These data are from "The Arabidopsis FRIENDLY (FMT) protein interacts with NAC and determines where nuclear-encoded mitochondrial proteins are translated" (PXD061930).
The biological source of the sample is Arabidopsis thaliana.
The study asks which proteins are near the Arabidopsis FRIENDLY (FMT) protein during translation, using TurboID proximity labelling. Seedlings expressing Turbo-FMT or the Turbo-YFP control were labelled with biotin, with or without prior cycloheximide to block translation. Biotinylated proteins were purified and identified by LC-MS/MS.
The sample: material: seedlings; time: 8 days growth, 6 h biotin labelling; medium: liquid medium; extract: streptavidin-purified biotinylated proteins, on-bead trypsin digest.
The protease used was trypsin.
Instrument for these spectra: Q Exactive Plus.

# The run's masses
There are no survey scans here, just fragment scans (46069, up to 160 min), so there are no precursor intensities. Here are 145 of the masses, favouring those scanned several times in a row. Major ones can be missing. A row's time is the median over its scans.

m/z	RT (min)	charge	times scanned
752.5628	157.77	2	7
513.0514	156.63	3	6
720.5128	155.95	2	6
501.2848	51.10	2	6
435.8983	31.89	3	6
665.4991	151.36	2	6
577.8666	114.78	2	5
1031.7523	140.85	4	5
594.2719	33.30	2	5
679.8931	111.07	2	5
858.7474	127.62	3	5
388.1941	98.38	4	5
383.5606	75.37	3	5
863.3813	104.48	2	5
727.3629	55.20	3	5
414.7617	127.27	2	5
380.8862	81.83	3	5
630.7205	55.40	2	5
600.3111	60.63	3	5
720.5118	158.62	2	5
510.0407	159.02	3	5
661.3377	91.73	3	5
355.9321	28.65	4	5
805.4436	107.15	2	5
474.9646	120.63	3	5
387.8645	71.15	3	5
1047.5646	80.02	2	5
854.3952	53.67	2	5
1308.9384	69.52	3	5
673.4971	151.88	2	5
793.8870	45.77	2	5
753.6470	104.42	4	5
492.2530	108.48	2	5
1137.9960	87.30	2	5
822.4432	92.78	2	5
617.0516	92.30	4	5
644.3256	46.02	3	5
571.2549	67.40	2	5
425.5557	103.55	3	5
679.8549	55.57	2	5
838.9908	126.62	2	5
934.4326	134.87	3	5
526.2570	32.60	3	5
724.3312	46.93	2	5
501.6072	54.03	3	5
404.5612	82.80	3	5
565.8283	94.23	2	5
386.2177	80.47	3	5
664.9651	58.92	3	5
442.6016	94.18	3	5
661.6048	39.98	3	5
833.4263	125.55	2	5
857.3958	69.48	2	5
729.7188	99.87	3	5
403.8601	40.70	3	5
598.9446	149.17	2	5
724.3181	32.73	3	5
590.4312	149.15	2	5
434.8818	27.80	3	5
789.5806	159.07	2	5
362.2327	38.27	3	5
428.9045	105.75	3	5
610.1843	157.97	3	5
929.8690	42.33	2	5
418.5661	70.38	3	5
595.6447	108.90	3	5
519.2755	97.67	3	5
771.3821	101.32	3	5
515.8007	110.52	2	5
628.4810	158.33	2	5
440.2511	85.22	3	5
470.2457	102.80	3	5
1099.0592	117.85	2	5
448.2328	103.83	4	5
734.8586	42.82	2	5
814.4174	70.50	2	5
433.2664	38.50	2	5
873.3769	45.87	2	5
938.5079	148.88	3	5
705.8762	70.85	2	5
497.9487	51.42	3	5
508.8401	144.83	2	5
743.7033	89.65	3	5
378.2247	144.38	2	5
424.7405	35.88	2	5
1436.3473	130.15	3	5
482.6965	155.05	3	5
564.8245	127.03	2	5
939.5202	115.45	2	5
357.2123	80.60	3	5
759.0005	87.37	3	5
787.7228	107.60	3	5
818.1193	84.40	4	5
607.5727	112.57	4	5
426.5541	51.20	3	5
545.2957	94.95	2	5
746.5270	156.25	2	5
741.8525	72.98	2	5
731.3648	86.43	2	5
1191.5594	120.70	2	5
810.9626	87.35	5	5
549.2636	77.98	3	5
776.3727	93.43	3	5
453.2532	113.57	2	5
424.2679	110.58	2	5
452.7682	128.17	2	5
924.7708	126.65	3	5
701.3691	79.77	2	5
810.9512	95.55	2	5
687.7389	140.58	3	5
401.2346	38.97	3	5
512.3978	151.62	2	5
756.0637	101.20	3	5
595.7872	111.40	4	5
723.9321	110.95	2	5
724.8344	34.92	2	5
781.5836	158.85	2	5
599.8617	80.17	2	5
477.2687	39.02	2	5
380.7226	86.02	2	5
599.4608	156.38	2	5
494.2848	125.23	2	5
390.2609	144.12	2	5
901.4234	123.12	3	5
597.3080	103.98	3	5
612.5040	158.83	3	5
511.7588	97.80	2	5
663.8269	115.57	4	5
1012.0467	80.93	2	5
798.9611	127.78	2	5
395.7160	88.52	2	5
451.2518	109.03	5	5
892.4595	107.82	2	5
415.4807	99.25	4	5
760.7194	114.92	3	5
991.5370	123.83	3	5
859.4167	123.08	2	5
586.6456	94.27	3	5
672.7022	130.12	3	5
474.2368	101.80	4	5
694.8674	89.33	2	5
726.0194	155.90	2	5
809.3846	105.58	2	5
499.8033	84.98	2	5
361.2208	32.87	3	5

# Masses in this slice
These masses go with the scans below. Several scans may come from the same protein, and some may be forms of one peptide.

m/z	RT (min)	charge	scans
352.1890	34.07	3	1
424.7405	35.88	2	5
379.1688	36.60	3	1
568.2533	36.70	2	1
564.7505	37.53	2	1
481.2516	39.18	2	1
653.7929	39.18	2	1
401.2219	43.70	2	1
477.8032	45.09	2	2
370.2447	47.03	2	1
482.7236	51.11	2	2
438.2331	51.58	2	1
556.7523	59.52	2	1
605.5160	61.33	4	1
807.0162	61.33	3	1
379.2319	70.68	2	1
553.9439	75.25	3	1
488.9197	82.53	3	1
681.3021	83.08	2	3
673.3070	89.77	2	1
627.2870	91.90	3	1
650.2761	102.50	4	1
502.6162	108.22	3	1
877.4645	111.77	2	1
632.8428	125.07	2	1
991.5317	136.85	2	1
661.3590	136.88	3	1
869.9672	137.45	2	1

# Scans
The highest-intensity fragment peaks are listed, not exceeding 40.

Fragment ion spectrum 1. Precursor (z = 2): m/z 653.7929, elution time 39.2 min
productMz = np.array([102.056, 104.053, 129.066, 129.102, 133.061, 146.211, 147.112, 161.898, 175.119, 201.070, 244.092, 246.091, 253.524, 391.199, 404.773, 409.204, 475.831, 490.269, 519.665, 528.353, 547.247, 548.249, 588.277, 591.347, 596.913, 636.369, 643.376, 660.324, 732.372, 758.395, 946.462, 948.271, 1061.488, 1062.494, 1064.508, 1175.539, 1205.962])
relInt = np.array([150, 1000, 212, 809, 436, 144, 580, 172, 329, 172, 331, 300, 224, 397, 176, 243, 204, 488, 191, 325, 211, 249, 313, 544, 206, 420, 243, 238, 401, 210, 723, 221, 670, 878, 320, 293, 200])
Peptide candidates:
- MNDGMDDGPVKK: 99%
Source protein: ABC transporter F family member 3 (ABCF3, Q8H0V6)
Fragment ions:
104.053 imm. M
129.102 y1-H2O
147.112 y1
246.091 b2
528.353 y5
588.277 y11 2+
643.376 y6
758.395 y7
946.462 y9
1061.488 y10
1062.494 y10 isotope
1175.539 y11

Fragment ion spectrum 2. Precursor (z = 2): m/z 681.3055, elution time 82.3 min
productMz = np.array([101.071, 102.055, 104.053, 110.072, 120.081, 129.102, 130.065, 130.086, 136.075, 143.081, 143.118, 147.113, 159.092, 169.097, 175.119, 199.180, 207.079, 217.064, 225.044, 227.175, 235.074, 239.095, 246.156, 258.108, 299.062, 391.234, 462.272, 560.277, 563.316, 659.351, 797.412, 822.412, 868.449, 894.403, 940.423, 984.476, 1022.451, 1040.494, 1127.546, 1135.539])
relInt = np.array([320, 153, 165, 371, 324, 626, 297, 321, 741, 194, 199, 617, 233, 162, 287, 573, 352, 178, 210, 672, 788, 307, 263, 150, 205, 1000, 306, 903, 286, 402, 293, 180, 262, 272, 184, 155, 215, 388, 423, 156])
Peptide candidates:
- M(ox)SSGDASFTAPFK: 99%
Source protein: Protein arginine N-methyltransferase 1.1 (PRMT11, Q9SU94)
Fragment ions:
104.053 imm. M
120.081 imm. F
129.102 y1-H2O
130.086 y1-NH3
147.113 y1
169.097 internal AP
207.079 a2
217.064 b2-H2O
235.074 b2
258.108 b3-CH4SO
391.234 y3
462.272 y4
563.316 y5
797.412 y7
868.449 y8
1040.494 y10
1127.546 y11

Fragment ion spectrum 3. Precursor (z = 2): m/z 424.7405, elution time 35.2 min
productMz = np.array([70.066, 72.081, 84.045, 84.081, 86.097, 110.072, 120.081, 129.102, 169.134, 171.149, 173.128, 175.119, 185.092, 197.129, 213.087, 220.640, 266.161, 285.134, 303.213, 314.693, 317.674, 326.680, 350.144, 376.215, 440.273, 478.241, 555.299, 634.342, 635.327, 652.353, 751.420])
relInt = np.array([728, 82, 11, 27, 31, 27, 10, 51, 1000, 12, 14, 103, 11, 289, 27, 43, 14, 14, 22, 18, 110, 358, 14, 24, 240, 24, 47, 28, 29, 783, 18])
Peptide candidates: unassigned

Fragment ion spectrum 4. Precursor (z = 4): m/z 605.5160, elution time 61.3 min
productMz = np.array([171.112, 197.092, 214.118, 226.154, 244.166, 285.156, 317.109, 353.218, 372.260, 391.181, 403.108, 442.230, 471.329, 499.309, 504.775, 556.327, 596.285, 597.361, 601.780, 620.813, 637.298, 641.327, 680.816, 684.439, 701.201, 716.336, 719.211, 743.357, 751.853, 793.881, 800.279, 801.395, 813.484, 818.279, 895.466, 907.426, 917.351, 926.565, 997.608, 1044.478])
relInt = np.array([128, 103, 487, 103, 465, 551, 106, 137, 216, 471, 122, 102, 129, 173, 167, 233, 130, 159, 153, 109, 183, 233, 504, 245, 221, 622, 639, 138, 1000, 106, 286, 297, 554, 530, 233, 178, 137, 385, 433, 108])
Peptide candidates:
- SGGDDDGDVVAASASAHHEHIKDE: 99%
Source protein: Universal stress protein PHOS32 (PHOS32, Q8VYN9)
Fragment ions:
171.112 internal VA
317.109 b4
391.181 y3
403.108 internal GDDD
601.780 y10 2+
637.298 y11 2+
641.327 y5
680.816 y12 2+
701.201 b8-H2O
716.336 y13 2+
719.211 b8
751.853 y14 2+
801.395 y15 2+
818.279 b9
907.426 y7
917.351 b10
1044.478 y8
Another precursor seems to contribute: VNALENVVKPK/2 at m/z 605.86, with b2 214.118, y2 244.166, b3 285.156, y3 372.260, y4 471.329, y6 684.439, y7 813.484, y8 926.565, y9 997.608

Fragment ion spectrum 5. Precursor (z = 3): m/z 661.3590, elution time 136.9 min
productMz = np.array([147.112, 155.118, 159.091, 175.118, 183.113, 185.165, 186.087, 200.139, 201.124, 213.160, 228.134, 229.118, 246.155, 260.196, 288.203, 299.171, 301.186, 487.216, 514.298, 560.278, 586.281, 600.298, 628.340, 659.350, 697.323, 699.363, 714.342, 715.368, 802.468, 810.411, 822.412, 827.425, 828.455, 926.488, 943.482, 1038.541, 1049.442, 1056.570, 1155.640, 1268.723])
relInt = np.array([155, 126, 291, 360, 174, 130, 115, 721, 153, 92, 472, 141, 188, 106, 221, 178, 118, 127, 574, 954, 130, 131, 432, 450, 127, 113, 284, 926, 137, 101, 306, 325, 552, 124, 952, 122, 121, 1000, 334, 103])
Peptide candidates:
- NLASAEQLVLDLSNPELR: 99%
Source protein: Cell differentiation protein RCD1 homolog (At3g20800, A0A384KHS9)
Fragment ions:
175.118 y1
183.113 internal LS-H2O
185.165 internal LV-CO
200.139 a2
201.124 internal LS
213.160 internal LV
228.134 b2
229.118 internal LD
288.203 y2
299.171 b3
514.298 y4
586.281 b6
628.340 y5
714.342 b7
715.368 y6
827.425 b8
828.455 y7
926.488 b9
943.482 y8
1056.570 y9
1155.640 y10
1268.723 y11

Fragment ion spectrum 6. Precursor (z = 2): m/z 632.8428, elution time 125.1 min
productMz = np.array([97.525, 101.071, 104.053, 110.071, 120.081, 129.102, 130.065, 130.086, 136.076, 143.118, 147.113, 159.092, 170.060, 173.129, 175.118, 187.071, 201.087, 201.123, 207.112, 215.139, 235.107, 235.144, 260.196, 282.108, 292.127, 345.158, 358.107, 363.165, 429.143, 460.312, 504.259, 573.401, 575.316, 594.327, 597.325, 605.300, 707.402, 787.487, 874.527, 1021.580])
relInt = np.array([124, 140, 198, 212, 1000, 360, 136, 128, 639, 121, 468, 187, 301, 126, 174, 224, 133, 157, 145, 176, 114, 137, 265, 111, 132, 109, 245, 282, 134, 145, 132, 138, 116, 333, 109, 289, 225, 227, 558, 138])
Peptide candidates:
- AN(deam)GFSDVITVLK: 99%
Source protein: Protein arginine N-methyltransferase 1.1 (PRMT11, Q9SU94)
Fragment ions:
120.081 imm. F
129.102 y1-H2O
130.086 y1-NH3
147.113 y1
187.071 b2
260.196 y2
292.127 internal GFS
460.312 y4
573.401 y5
597.325 y11 2+
787.487 y7
874.527 y8
1021.580 y9

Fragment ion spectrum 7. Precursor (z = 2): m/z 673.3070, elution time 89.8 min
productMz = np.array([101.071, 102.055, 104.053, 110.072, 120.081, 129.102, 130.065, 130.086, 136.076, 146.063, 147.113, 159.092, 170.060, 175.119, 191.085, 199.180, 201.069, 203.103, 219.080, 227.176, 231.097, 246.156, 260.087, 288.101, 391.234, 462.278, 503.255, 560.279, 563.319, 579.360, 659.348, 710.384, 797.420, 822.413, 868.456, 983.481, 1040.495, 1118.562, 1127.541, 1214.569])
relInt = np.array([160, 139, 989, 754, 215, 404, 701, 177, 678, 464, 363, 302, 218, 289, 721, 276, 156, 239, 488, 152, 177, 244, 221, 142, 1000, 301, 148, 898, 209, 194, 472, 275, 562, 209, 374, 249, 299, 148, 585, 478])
Compared with scan 2, this peptide measures about 16.00 Da lighter. The peaks in common include that scan's y1, y3, y5, y7, y8, y10 and y11. Moved by the same mass: scan 2's b2 to 219.080.
Peptide candidates:
- MSSGDASFTAPFK: 99%
Source protein: Protein arginine N-methyltransferase 1.1 (PRMT11, Q9SU94)
Fragment ions:
104.053 imm. M
120.081 imm. F
129.102 y1-H2O
130.086 y1-NH3
147.113 y1
191.085 a2
201.069 b2-H2O
219.080 b2
260.087 internal SGD
288.101 b3-H2O
391.234 y3
563.319 y5
710.384 y6
797.420 y7
868.456 y8
983.481 y9
1040.495 y10
1127.541 y11
1214.569 y12

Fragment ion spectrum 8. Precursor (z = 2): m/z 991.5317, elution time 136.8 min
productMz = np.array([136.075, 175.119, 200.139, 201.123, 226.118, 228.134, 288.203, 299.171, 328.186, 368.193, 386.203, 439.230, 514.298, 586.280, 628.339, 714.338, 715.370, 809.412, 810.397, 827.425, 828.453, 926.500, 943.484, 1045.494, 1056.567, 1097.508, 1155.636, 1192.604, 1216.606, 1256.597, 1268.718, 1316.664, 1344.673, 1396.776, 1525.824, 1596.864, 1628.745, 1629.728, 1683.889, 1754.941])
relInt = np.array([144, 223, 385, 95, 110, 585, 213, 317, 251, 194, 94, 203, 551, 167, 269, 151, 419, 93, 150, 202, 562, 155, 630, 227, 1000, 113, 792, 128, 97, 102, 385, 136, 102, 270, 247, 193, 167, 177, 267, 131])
Same neutral mass as scan 5, in a different charge state and at about the same time. The peaks in common include scan 5's y4, y5, y6, y7, y8, y9, y10 and y11.
Peptide candidates:
- NLASAEQLVLDLSNPELR: 99%
Source protein: Cell differentiation protein RCD1 homolog (At3g20800, A0A384KHS9)
Fragment ions:
175.119 y1
200.139 a2
201.123 internal LS
228.134 b2
288.203 y2
299.171 b3
328.186 internal VLD
368.193 b4-H2O
386.203 b4
439.230 b5-H2O
514.298 y4
586.280 b6
628.339 y5
714.338 b7
715.370 y6
809.412 b8-H2O
810.397 b8-NH3
827.425 b8
828.453 y7
926.500 b9
943.484 y8
1056.567 y9
1155.636 y10
1268.718 y11
1396.776 y12
1525.824 y13
1596.864 y14
1683.889 y15
1754.941 y16

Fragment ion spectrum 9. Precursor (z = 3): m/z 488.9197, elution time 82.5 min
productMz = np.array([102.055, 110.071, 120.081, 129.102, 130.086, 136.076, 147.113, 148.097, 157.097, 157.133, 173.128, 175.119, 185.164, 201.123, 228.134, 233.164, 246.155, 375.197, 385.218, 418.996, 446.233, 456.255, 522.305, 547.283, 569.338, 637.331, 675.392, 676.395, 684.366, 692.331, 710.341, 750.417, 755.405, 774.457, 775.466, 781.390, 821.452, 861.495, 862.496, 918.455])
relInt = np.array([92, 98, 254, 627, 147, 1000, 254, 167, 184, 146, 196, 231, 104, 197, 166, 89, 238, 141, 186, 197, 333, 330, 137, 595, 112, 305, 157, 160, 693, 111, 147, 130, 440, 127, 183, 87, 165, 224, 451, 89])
Peptide candidates:
- RLDAIDAYTAEAR: 99%
Source protein: ABC transporter F family member 3 (ABCF3, Q8H0V6)
Fragment ions:
102.055 imm. E
136.076 imm. Y
175.119 y1
246.155 y2
375.197 y3
385.218 b3
446.233 y4
456.255 b4
547.283 y5
569.338 b5
684.366 b6
692.331 y6-H2O
710.341 y6
755.405 b7
781.390 y7
918.455 b8

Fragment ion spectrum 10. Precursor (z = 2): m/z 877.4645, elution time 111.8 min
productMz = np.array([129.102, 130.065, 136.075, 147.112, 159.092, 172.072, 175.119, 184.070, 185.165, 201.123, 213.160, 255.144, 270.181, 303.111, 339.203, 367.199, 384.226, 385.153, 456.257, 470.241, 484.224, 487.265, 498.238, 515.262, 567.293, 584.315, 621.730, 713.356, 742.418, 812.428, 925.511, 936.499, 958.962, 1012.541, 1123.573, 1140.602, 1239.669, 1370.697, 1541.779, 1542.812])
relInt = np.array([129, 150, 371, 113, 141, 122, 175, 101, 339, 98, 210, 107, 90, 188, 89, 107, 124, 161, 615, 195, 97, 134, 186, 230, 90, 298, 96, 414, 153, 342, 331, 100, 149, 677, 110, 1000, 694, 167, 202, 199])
Peptide candidates:
- VLGNMVQSLVEQPSPR: 99%
Source protein: Cell differentiation protein RCD1 homolog (At3g20800, A0A384KHS9)
Fragment ions:
172.072 internal GN
175.119 y1
185.165 a2
201.123 internal SL
213.160 b2
255.144 y2-NH3
270.181 b3
303.111 internal GNM
367.199 b4-NH3
384.226 b4
456.257 y4
498.238 b5-NH3
515.262 b5
567.293 y5-NH3
584.315 y5
713.356 y6
812.428 y7
925.511 y8
1012.541 y9
1123.573 y10-NH3
1140.602 y10
1239.669 y11
1541.779 y14

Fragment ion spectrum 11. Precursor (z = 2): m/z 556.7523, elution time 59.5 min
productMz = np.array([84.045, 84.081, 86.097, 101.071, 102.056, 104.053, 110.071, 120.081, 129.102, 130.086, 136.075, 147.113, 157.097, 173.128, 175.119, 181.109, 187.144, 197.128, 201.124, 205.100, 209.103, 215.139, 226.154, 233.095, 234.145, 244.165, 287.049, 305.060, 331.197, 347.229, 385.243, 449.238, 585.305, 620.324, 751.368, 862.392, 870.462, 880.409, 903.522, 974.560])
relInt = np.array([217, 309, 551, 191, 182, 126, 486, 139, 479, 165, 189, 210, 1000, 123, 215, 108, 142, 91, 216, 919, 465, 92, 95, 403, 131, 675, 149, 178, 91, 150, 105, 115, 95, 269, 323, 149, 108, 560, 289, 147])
Peptide candidates:
- TMEMGSELSK: 99%
Source protein: Cell differentiation protein RCD1 homolog (At3g20800, A0A384KHS9)
Fragment ions:
84.045 imm. E-H2O
84.081 imm. K-NH3
86.097 imm. L/I
102.056 imm. E
104.053 imm. M
129.102 y1-H2O
130.086 y1-NH3
147.113 y1
205.100 a2
233.095 b2
234.145 y2
347.229 y3
620.324 y6
751.368 y7
862.392 y8-H2O
880.409 y8

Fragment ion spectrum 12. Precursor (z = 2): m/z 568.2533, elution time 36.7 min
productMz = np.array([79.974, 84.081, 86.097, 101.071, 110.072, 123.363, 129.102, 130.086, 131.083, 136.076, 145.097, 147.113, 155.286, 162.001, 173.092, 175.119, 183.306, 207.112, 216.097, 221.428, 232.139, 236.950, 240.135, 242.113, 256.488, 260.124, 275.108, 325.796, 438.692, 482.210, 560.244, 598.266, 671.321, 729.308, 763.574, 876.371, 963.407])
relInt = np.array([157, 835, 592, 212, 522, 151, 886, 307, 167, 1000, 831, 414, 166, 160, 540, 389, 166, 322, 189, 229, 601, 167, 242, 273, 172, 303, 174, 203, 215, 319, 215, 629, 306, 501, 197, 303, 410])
Peptide candidates:
- TASFMHNDGR: 99%
Source protein: Protein ELC (ELC, Q9LHG8)
Fragment ions:
110.072 imm. H
145.097 a2
173.092 b2
175.119 y1
232.139 y2
242.113 b3-H2O
260.124 b3
438.692 y7 2+
482.210 y8 2+
598.266 y5
729.308 y6
876.371 y7
963.407 y8

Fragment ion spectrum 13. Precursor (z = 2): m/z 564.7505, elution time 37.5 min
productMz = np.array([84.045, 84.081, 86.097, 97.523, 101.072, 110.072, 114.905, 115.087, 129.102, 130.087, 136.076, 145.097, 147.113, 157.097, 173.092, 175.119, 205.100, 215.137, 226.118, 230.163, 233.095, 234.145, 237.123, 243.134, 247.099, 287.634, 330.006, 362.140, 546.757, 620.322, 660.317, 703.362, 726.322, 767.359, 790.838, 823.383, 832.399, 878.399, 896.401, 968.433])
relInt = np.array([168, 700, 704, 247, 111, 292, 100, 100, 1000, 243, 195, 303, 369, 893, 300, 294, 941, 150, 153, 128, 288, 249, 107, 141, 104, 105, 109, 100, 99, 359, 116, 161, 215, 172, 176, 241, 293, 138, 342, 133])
Compared with scan 11, the neutral mass is about 16.00 Da heavier. The peaks in common include scan 11's b2, y1, y2 and y6. Shifted by that mass: that scan's y7 to 767.359, y8 to 896.401.
Peptide candidates:
- TMEM(ox)GSELSK: 99%
Source protein: Cell differentiation protein RCD1 homolog (At3g20800, A0A384KHS9)
Fragment ions:
84.045 imm. E-H2O
84.081 imm. K-NH3
86.097 imm. L/I
129.102 y1-H2O
130.087 y1-NH3
147.113 y1
205.100 a2
233.095 b2
234.145 y2
362.140 b3
620.322 y6
703.362 y7-CH4SO
767.359 y7
832.399 y8-CH4SO
878.399 y8-H2O
896.401 y8

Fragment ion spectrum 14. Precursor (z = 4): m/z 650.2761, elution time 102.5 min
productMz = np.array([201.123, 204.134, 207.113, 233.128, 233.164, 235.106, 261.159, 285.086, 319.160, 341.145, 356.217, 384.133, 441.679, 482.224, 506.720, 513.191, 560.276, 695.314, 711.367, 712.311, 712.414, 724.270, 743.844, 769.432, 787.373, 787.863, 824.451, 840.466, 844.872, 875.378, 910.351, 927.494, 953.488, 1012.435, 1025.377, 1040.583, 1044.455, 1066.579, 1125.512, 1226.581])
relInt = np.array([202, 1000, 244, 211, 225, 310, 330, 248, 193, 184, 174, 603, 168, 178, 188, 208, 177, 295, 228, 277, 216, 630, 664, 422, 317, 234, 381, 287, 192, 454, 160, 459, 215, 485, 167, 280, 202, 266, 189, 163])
Peptide candidates:
- MDHPENWDSPYTLHYTEYDGK: 99%
Source protein: Geranylgeranyl diphosphate reductase, chloroplastic (CHLP, Q9CA67)
Fragment ions:
204.134 y2
319.160 y3
341.145 internal PEN
384.133 b3
482.224 y4
506.720 y8 2+
513.191 b8 2+
695.314 y11 2+
712.311 y6
724.270 b6
743.844 y12 2+
844.872 y14 2+
875.378 y7
910.351 b7
1012.435 y8
1025.377 b8
1125.512 y9

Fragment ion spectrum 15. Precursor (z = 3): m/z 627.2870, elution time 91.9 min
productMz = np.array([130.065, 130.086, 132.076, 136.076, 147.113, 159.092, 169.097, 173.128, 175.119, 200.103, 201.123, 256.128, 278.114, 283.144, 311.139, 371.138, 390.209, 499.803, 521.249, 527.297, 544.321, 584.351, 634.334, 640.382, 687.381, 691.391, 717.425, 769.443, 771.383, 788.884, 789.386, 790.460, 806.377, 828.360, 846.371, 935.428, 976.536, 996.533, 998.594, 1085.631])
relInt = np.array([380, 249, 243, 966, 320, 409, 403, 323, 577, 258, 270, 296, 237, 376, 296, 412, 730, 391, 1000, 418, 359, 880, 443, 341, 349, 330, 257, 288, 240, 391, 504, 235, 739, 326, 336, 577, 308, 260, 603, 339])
Peptide candidates:
- DGMPTKDTVEGDLMSQR: 99%
Source protein: ABC transporter F family member 3 (ABCF3, Q8H0V6)
Fragment ions:
175.119 y1
390.209 y3
521.249 y4
634.334 y5
788.884 y14 2+
789.386 y14 2+ isotope
806.377 y7
828.360 b8-H2O
846.371 b8
935.428 y8

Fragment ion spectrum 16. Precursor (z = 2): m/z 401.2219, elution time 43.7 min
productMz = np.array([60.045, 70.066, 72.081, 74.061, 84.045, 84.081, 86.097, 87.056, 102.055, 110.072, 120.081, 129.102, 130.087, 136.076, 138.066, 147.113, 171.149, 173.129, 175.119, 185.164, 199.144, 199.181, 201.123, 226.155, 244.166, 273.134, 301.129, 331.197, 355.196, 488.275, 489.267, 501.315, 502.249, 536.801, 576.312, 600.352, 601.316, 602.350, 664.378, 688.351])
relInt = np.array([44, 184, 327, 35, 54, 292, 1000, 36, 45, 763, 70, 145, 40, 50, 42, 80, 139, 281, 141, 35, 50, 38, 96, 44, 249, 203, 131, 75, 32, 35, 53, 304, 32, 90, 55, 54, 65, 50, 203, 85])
Peptide candidates:
- LSVEEPK: 90%
- HYGLVGR: 5%
The fragments do not clearly separate these candidates.
Fragment ions (best match):
60.045 imm. S
70.066 imm. P
72.081 imm. V
84.045 imm. E-H2O
84.081 imm. K-NH3
86.097 imm. L/I
102.055 imm. E
129.102 y1-H2O
130.087 y1-NH3
147.113 y1
173.129 a2
201.123 b2
226.155 y2-H2O
244.166 y2
355.196 y3-H2O
502.249 y4
601.316 y5
688.351 y6

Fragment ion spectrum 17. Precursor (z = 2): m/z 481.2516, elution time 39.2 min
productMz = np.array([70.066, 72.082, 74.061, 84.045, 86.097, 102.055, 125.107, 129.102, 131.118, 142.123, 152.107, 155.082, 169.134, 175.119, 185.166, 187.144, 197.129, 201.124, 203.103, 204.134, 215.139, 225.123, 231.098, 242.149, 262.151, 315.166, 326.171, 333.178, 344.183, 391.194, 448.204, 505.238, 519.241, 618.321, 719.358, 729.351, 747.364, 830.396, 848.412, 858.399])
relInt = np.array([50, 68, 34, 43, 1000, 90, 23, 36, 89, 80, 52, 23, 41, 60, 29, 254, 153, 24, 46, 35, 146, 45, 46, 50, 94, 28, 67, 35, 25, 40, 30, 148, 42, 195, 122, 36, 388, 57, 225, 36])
Peptide candidates:
- LTELNESR: 99%
Source protein: Uveal autoantigen with coiled-coil/ankyrin (DL3935W, A0A1P8B3W0)
Fragment ions:
74.061 imm. T
84.045 imm. E-H2O
86.097 imm. L/I
102.055 imm. E
175.119 y1
187.144 a2
197.129 b2-H2O
203.103 internal TE-CO
215.139 b2
231.098 internal TE
262.151 y2
326.171 b3-H2O
344.183 b3
391.194 y3
505.238 y4
618.321 y5
729.351 y6-H2O
747.364 y6
830.396 y7-H2O
848.412 y7
Another precursor seems to contribute: IQSLADEGK/2 at m/z 480.75, with y2 204.134, b2 242.149, y3 333.178, y4 448.204, y5 519.241, y7 719.358

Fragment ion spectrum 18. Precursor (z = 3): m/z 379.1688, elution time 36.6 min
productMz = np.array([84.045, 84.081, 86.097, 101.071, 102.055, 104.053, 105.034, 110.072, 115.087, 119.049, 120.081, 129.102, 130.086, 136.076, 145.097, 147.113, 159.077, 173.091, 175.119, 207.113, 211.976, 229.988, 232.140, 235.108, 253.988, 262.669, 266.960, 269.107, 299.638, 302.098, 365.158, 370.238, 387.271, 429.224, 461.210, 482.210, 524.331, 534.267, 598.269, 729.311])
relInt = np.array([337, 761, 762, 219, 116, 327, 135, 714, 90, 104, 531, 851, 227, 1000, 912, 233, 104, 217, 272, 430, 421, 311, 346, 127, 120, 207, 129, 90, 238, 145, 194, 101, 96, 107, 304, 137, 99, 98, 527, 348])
The same neutral mass as scan 12, in a different charge state and at about the same time. Shared peaks include that scan's b2, y1, y2, y5, y6 and y8 2+.
Peptide candidates:
- TASFMHNDGR: 99%
Source protein: Protein ELC (ELC, Q9LHG8)
Fragment ions:
104.053 imm. M
110.072 imm. H
120.081 imm. F
145.097 a2
159.077 internal AS
173.091 b2
175.119 y1
207.113 internal SF-CO
232.140 y2
235.108 internal SF
269.107 internal MH
299.638 y5 2+
365.158 y6 2+
461.210 y4
482.210 y8 2+
598.269 y5
729.311 y6

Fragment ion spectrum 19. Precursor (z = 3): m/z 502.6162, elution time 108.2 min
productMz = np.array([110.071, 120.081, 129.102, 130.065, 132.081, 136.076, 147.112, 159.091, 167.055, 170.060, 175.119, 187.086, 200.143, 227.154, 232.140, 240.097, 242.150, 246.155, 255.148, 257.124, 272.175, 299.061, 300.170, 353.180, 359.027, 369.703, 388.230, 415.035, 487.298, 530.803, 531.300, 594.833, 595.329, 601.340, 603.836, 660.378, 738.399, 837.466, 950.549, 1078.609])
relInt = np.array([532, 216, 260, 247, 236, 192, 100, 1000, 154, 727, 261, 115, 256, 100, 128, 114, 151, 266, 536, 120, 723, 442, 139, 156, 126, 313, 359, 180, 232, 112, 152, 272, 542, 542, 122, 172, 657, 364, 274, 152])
Peptide candidates:
- WLQQLVHNVGVGR: 99%
Source protein: Cell differentiation protein RCD1 homolog (At3g20800, A0A384KHS9)
Fragment ions:
110.071 imm. H
159.091 imm. W
175.119 y1
232.140 y2
242.150 internal LQ
257.124 internal QQ
272.175 a2
300.170 b2
369.703 y7 2+
388.230 y4
487.298 y5
531.300 y10-NH3 2+
595.329 y11-NH3 2+
601.340 y6
603.836 y11 2+
660.378 y12 2+
738.399 y7
837.466 y8
950.549 y9
1078.609 y10

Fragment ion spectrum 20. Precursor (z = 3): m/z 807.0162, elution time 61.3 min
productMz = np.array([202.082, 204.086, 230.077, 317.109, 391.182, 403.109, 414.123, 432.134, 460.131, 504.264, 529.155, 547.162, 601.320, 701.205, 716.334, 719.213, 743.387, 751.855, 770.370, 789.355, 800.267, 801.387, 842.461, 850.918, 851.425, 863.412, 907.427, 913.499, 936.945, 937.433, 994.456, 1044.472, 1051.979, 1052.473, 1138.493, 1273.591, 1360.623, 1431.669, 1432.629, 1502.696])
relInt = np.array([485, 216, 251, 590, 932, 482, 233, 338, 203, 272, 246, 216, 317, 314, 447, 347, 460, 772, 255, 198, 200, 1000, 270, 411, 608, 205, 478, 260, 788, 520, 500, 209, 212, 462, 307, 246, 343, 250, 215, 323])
Same neutral mass as scan 4, at another charge and at about the same time. Shared peaks include scan 4's b4, b8, y3, y7, y13 2+, y14 2+ and y15 2+.
Peptide candidates:
- SGGDDDGDVVAASASAHHEHIKDE: 99%
Source protein: Universal stress protein PHOS32 (PHOS32, Q8VYN9)
Fragment ions:
202.082 b3
230.077 internal GGD
317.109 b4
391.182 y3
403.109 internal GDDD
414.123 b5-H2O
432.134 b5
504.264 y4
529.155 b6-H2O
547.162 b6
701.205 b8-H2O
716.334 y13 2+
719.213 b8
751.855 y14 2+
770.370 y6
800.267 b9-H2O
801.387 y15 2+
850.918 y16 2+
851.425 y16 2+ isotope
907.427 y7
936.945 y18 2+
994.456 y19 2+
1051.979 y20 2+
1052.473 y20 2+ isotope
1273.591 y11
1360.623 y12
1431.669 y13
1502.696 y14

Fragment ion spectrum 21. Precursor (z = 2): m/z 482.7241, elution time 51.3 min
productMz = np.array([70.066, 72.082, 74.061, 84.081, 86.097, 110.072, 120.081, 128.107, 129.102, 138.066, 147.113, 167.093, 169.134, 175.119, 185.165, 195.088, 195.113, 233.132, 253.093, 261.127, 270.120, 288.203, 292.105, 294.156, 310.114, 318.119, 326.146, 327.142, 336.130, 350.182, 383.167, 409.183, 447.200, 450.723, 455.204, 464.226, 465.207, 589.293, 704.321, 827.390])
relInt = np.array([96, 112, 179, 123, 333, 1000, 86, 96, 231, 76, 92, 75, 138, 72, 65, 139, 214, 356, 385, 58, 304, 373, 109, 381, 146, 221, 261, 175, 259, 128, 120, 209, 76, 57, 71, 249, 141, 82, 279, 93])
Peptide candidates:
- M(ox)IDEGDLR: 99%
Source protein: Geranylgeranyl diphosphate reductase, chloroplastic (CHLP, Q9CA67)
Fragment ions:
86.097 imm. L/I
175.119 y1
233.132 a2
261.127 b2
288.203 y2
450.723 parent-CH4SO 2+
589.293 y5
704.321 y6

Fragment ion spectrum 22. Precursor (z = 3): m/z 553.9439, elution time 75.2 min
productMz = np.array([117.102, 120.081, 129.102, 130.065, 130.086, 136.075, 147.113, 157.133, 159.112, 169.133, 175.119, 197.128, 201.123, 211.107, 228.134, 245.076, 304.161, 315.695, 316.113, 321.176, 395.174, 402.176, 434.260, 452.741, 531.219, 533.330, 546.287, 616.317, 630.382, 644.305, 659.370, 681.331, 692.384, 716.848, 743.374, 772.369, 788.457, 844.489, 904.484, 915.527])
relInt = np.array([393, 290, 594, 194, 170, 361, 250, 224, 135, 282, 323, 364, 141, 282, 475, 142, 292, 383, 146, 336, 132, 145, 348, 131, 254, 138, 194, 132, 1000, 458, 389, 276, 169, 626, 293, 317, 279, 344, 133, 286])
Peptide candidates:
- VQASDDEAGKLLEER: 99%
Source protein: Probable sugar phosphate/phosphate translocator At2g25520 (At2g25520, Q9SKJ7)
Fragment ions:
175.119 y1
211.107 b2-NH3
228.134 b2
304.161 y2
316.113 internal DEA
546.287 y4
659.370 y5
681.331 y12 2+
716.848 y13 2+
772.369 y14-NH3 2+
844.489 y7
915.527 y8
Another precursor seems to contribute: TYHELVQSAPVISSK/3 at m/z 553.63, with y1 147.113, y3 321.176, b3 402.176, y4 434.260, b4 531.219, y5 533.330, y6 630.382, b5 644.305, b6 743.374

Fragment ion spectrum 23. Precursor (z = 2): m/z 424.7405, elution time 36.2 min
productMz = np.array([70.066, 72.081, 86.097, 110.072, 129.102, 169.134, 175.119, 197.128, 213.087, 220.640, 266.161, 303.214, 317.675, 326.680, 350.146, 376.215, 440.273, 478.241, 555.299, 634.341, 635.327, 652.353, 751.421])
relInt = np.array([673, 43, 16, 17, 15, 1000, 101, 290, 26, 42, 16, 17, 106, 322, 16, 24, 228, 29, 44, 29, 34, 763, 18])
Peptide candidates:
- VPAYSRR: 35%
- PVAYSRR: 5%
- something else: 60%
Two adjacent residues could be the other way round.
Source protein: Coiled-coil domain-containing protein SCD2 (AN1_LOCUS19250, A0A654FSI5), if the peptide is right
Fragment ions (best match):
70.066 imm. P
72.081 imm. V
169.134 a2
175.119 y1
197.128 b2
317.675 y5-H2O 2+
326.680 y5 2+
478.241 internal AYSR
634.341 y5-H2O
635.327 y5-NH3
652.353 y5

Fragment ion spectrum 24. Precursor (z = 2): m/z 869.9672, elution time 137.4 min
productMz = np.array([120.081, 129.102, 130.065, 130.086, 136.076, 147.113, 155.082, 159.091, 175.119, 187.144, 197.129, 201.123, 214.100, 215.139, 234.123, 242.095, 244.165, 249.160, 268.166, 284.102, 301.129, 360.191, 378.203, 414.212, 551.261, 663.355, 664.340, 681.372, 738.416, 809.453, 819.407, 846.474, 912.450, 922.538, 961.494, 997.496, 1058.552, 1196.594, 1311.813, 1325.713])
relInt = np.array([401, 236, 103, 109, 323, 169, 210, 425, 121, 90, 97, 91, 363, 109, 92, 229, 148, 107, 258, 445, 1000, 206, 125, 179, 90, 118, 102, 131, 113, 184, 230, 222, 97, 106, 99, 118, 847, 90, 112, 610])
Peptide candidates:
- WNLPGLPN(deam)GTELWIK: 85%
- something else: 15%
Source protein: Bifunctional D-cysteine desulfhydrase/1-aminocyclopropane-1-carboxylate deaminase, mitochondrial (DCD, F4HYF3)
Fragment ions:
129.102 y1-H2O
130.086 y1-NH3
147.113 y1
155.082 internal PG
159.091 imm. W
268.166 internal LPG
284.102 b2-NH3
301.129 b2
414.212 b3
551.261 b5-NH3
663.355 y12 2+
664.340 b6-NH3
681.372 b6
846.474 y7
961.494 y8
1058.552 y9
1325.713 y12

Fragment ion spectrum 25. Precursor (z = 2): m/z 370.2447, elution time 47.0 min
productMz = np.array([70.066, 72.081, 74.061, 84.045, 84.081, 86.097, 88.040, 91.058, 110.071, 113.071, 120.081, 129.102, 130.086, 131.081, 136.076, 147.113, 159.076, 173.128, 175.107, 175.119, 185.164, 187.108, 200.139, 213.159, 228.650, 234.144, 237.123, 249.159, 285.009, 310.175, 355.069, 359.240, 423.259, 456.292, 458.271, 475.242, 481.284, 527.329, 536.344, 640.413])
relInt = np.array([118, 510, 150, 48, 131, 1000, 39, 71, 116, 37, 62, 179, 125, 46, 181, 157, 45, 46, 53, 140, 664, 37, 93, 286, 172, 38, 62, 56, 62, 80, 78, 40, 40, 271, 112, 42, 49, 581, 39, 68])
Peptide candidates:
- VIAPIAR: 85%
- something else: 15%
Source protein: RNA polymerase Rpb4/RPC9 core domain-containing protein (C24_LOCUS14247, A0A5S9XGQ4)
Fragment ions:
70.066 imm. P
72.081 imm. V
86.097 imm. L/I
175.119 y1
185.164 a2
213.159 b2
228.650 y4 2+
359.240 y3
456.292 y4
527.329 y5
640.413 y6

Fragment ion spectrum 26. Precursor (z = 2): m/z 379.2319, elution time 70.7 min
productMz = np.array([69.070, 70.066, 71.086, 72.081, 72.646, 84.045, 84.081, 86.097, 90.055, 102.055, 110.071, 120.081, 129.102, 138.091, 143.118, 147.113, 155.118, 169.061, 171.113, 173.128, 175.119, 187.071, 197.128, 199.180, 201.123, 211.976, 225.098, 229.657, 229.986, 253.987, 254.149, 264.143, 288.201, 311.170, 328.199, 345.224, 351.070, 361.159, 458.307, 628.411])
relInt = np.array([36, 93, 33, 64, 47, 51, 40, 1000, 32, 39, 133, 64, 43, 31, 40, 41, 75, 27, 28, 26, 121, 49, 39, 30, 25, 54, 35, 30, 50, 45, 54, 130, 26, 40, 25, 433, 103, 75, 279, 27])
Peptide candidates:
- EGIIGLR: 95%
Source protein: T-complex protein 1 subunit zeta 2 (CCT6B, Q8L7N0)
Fragment ions:
84.045 imm. E-H2O
86.097 imm. L/I
102.055 a1
143.118 internal GI-CO
169.061 b2-H2O
171.113 internal GI
175.119 y1
187.071 b2
229.657 y4 2+
288.201 y2
328.199 y3-NH3
345.224 y3
458.307 y4
628.411 y6

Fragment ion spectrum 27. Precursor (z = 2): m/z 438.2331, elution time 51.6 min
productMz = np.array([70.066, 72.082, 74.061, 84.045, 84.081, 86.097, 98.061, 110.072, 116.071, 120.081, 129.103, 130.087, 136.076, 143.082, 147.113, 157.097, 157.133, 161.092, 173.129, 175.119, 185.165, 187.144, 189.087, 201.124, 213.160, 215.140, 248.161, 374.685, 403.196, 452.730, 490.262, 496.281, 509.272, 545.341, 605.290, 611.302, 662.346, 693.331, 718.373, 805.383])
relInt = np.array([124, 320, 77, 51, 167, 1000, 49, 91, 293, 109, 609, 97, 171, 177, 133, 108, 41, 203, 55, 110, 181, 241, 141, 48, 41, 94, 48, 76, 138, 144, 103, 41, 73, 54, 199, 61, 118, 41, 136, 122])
Peptide candidates:
- KAGLDSER: 35%
- GVIDESVR selected as M+1: 15%
- something else: 50%
The fragments do not clearly separate these candidates.
Source protein: Glucan endo-1,3-beta-glucosidase 13 (At5g56590, Q9FJU9), if the peptide is right
Fragment ions (best match):
84.045 imm. E-H2O
84.081 imm. K-NH3
86.097 imm. L/I
175.119 y1

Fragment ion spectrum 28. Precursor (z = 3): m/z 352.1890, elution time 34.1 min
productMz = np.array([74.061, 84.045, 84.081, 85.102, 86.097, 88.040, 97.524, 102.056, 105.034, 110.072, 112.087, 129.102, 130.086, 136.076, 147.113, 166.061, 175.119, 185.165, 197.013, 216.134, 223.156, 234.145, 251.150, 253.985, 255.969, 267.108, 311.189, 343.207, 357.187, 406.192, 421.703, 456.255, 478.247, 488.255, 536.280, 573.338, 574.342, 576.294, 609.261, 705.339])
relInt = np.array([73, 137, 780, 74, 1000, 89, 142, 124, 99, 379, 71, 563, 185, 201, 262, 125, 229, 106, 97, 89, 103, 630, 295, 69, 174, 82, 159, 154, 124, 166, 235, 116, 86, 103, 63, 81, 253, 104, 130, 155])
Peptide candidates:
- VLHEGLGDSK: 99%
Source protein: 3-hydroxyacyl-CoA dehydrogenase family protein (At3g15290, Q9LDF5)
Fragment ions:
74.061 y1 2+
84.045 imm. E-H2O
84.081 imm. K-NH3
86.097 imm. L/I
88.040 imm. D
102.056 imm. E
110.072 imm. H
129.102 y1-H2O
130.086 y1-NH3
147.113 y1
185.165 a2
216.134 y2-H2O
223.156 internal LH-CO
234.145 y2
251.150 internal LH
267.108 internal HE
406.192 y4
421.703 y8 2+
478.247 y9 2+
536.280 b5
576.294 y6
705.339 y7

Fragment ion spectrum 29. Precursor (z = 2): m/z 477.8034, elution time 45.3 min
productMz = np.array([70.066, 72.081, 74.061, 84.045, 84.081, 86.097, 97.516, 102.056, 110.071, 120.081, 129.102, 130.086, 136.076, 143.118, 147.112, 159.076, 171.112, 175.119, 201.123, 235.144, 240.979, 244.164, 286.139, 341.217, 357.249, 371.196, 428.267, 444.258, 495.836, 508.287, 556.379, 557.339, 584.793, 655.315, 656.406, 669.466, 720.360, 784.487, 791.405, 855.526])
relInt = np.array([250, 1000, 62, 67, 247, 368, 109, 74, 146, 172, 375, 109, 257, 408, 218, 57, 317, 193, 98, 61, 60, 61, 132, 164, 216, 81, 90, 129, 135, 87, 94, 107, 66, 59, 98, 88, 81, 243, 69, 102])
Peptide candidates:
- VADLAKPLK: 99%
Source protein: Universal stress protein PHOS32 (PHOS32, Q8VYN9) (or a close relative)
Fragment ions:
70.066 imm. P
72.081 imm. V
84.081 imm. K-NH3
86.097 imm. L/I
129.102 y1-H2O
130.086 y1-NH3
143.118 a2
147.112 y1
171.112 b2
286.139 b3
357.249 y3
428.267 y8 2+
556.379 y5
669.466 y6
784.487 y7
855.526 y8

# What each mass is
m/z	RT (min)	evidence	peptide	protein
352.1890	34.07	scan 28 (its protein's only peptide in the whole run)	VLHEGLGDSK	3-hydroxyacyl-CoA dehydrogenase family protein (Q9LDF5) (rests on one peptide)
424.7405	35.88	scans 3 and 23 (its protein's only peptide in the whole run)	VPAYSRR (only a guess)	Coiled-coil domain-containing protein SCD2 (A0A654FSI5), if the peptide is right (rests on one peptide)
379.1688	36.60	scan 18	TASFMHNDGR	ELC
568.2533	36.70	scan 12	TASFMHNDGR	ELC
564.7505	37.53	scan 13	TMEM(ox)GSELSK	Cell differentiation protein RCD1 homolog (A0A384KHS9)
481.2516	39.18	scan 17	LTELNESR	Uveal autoantigen with coiled-coil/ankyrin (A0A1P8B3W0)
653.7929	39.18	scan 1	MNDGMDDGPVKK	ABCF3
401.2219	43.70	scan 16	LSVEEPK	-
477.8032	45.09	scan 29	VADLAKPLK	PHOS32 (or a close relative)
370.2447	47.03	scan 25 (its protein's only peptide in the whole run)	VIAPIAR	RNA polymerase Rpb4/RPC9 core domain-containing protein (A0A5S9XGQ4) (rests on one peptide)
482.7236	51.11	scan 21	M(ox)IDEGDLR	CHLP
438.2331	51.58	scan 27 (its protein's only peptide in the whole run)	KAGLDSER (only a guess)	At5g56590, if the peptide is right (rests on one peptide)
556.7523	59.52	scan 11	TMEMGSELSK	Cell differentiation protein RCD1 homolog (A0A384KHS9)
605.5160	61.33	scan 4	SGGDDDGDVVAASASAHHEHIKDE	PHOS32
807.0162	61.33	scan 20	SGGDDDGDVVAASASAHHEHIKDE	PHOS32
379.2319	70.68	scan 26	EGIIGLR	CCT6B
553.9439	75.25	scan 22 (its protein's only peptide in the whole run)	VQASDDEAGKLLEER	At2g25520 (rests on one peptide)
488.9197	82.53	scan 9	RLDAIDAYTAEAR	ABCF3
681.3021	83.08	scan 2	M(ox)SSGDASFTAPFK	PRMT11
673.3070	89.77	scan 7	MSSGDASFTAPFK	PRMT11
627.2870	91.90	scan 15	DGMPTKDTVEGDLMSQR	ABCF3
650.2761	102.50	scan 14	MDHPENWDSPYTLHYTEYDGK	CHLP
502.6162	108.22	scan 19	WLQQLVHNVGVGR	Cell differentiation protein RCD1 homolog (A0A384KHS9)
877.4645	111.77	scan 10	VLGNMVQSLVEQPSPR	Cell differentiation protein RCD1 homolog (A0A384KHS9)
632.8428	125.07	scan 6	AN(deam)GFSDVITVLK	PRMT11
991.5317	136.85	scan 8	NLASAEQLVLDLSNPELR	Cell differentiation protein RCD1 homolog (A0A384KHS9)
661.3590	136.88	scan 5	NLASAEQLVLDLSNPELR	Cell differentiation protein RCD1 homolog (A0A384KHS9)
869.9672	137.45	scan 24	WNLPGLPN(deam)GTELWIK	DCD

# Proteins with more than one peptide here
- Scans 1, 9 and 15: 3 peptides of ABC transporter F family member 3 (ABCF3, Q8H0V6). These scans cover residues 98-109, 283-299 and 306-318 of its 715 residues.
- Scans 2, 6 and 7: 2 peptides of Protein arginine N-methyltransferase 1.1 (PRMT11, Q9SU94). These scans cover residues 151-162 and 279-291 of its 390 residues.
- Scans 4, 20 and 29: 2 peptides of Universal stress protein PHOS32 (PHOS32, Q8VYN9). These scans cover residues 125-133 and 219-242 of its 242 residues. 1 of the peptides could also come from a close relative.
- Scans 5, 8, 10, 11, 13 and 19: 4 peptides of Cell differentiation protein RCD1 homolog (At3g20800, A0A384KHS9). These scans cover residues 34-51, 186-195, 228-243 and 291-303 of its 316 residues.
- Scans 14 and 21: 2 peptides of Geranylgeranyl diphosphate reductase, chloroplastic (CHLP, Q9CA67). These scans cover residues 173-193 and 370-377 of its 467 residues.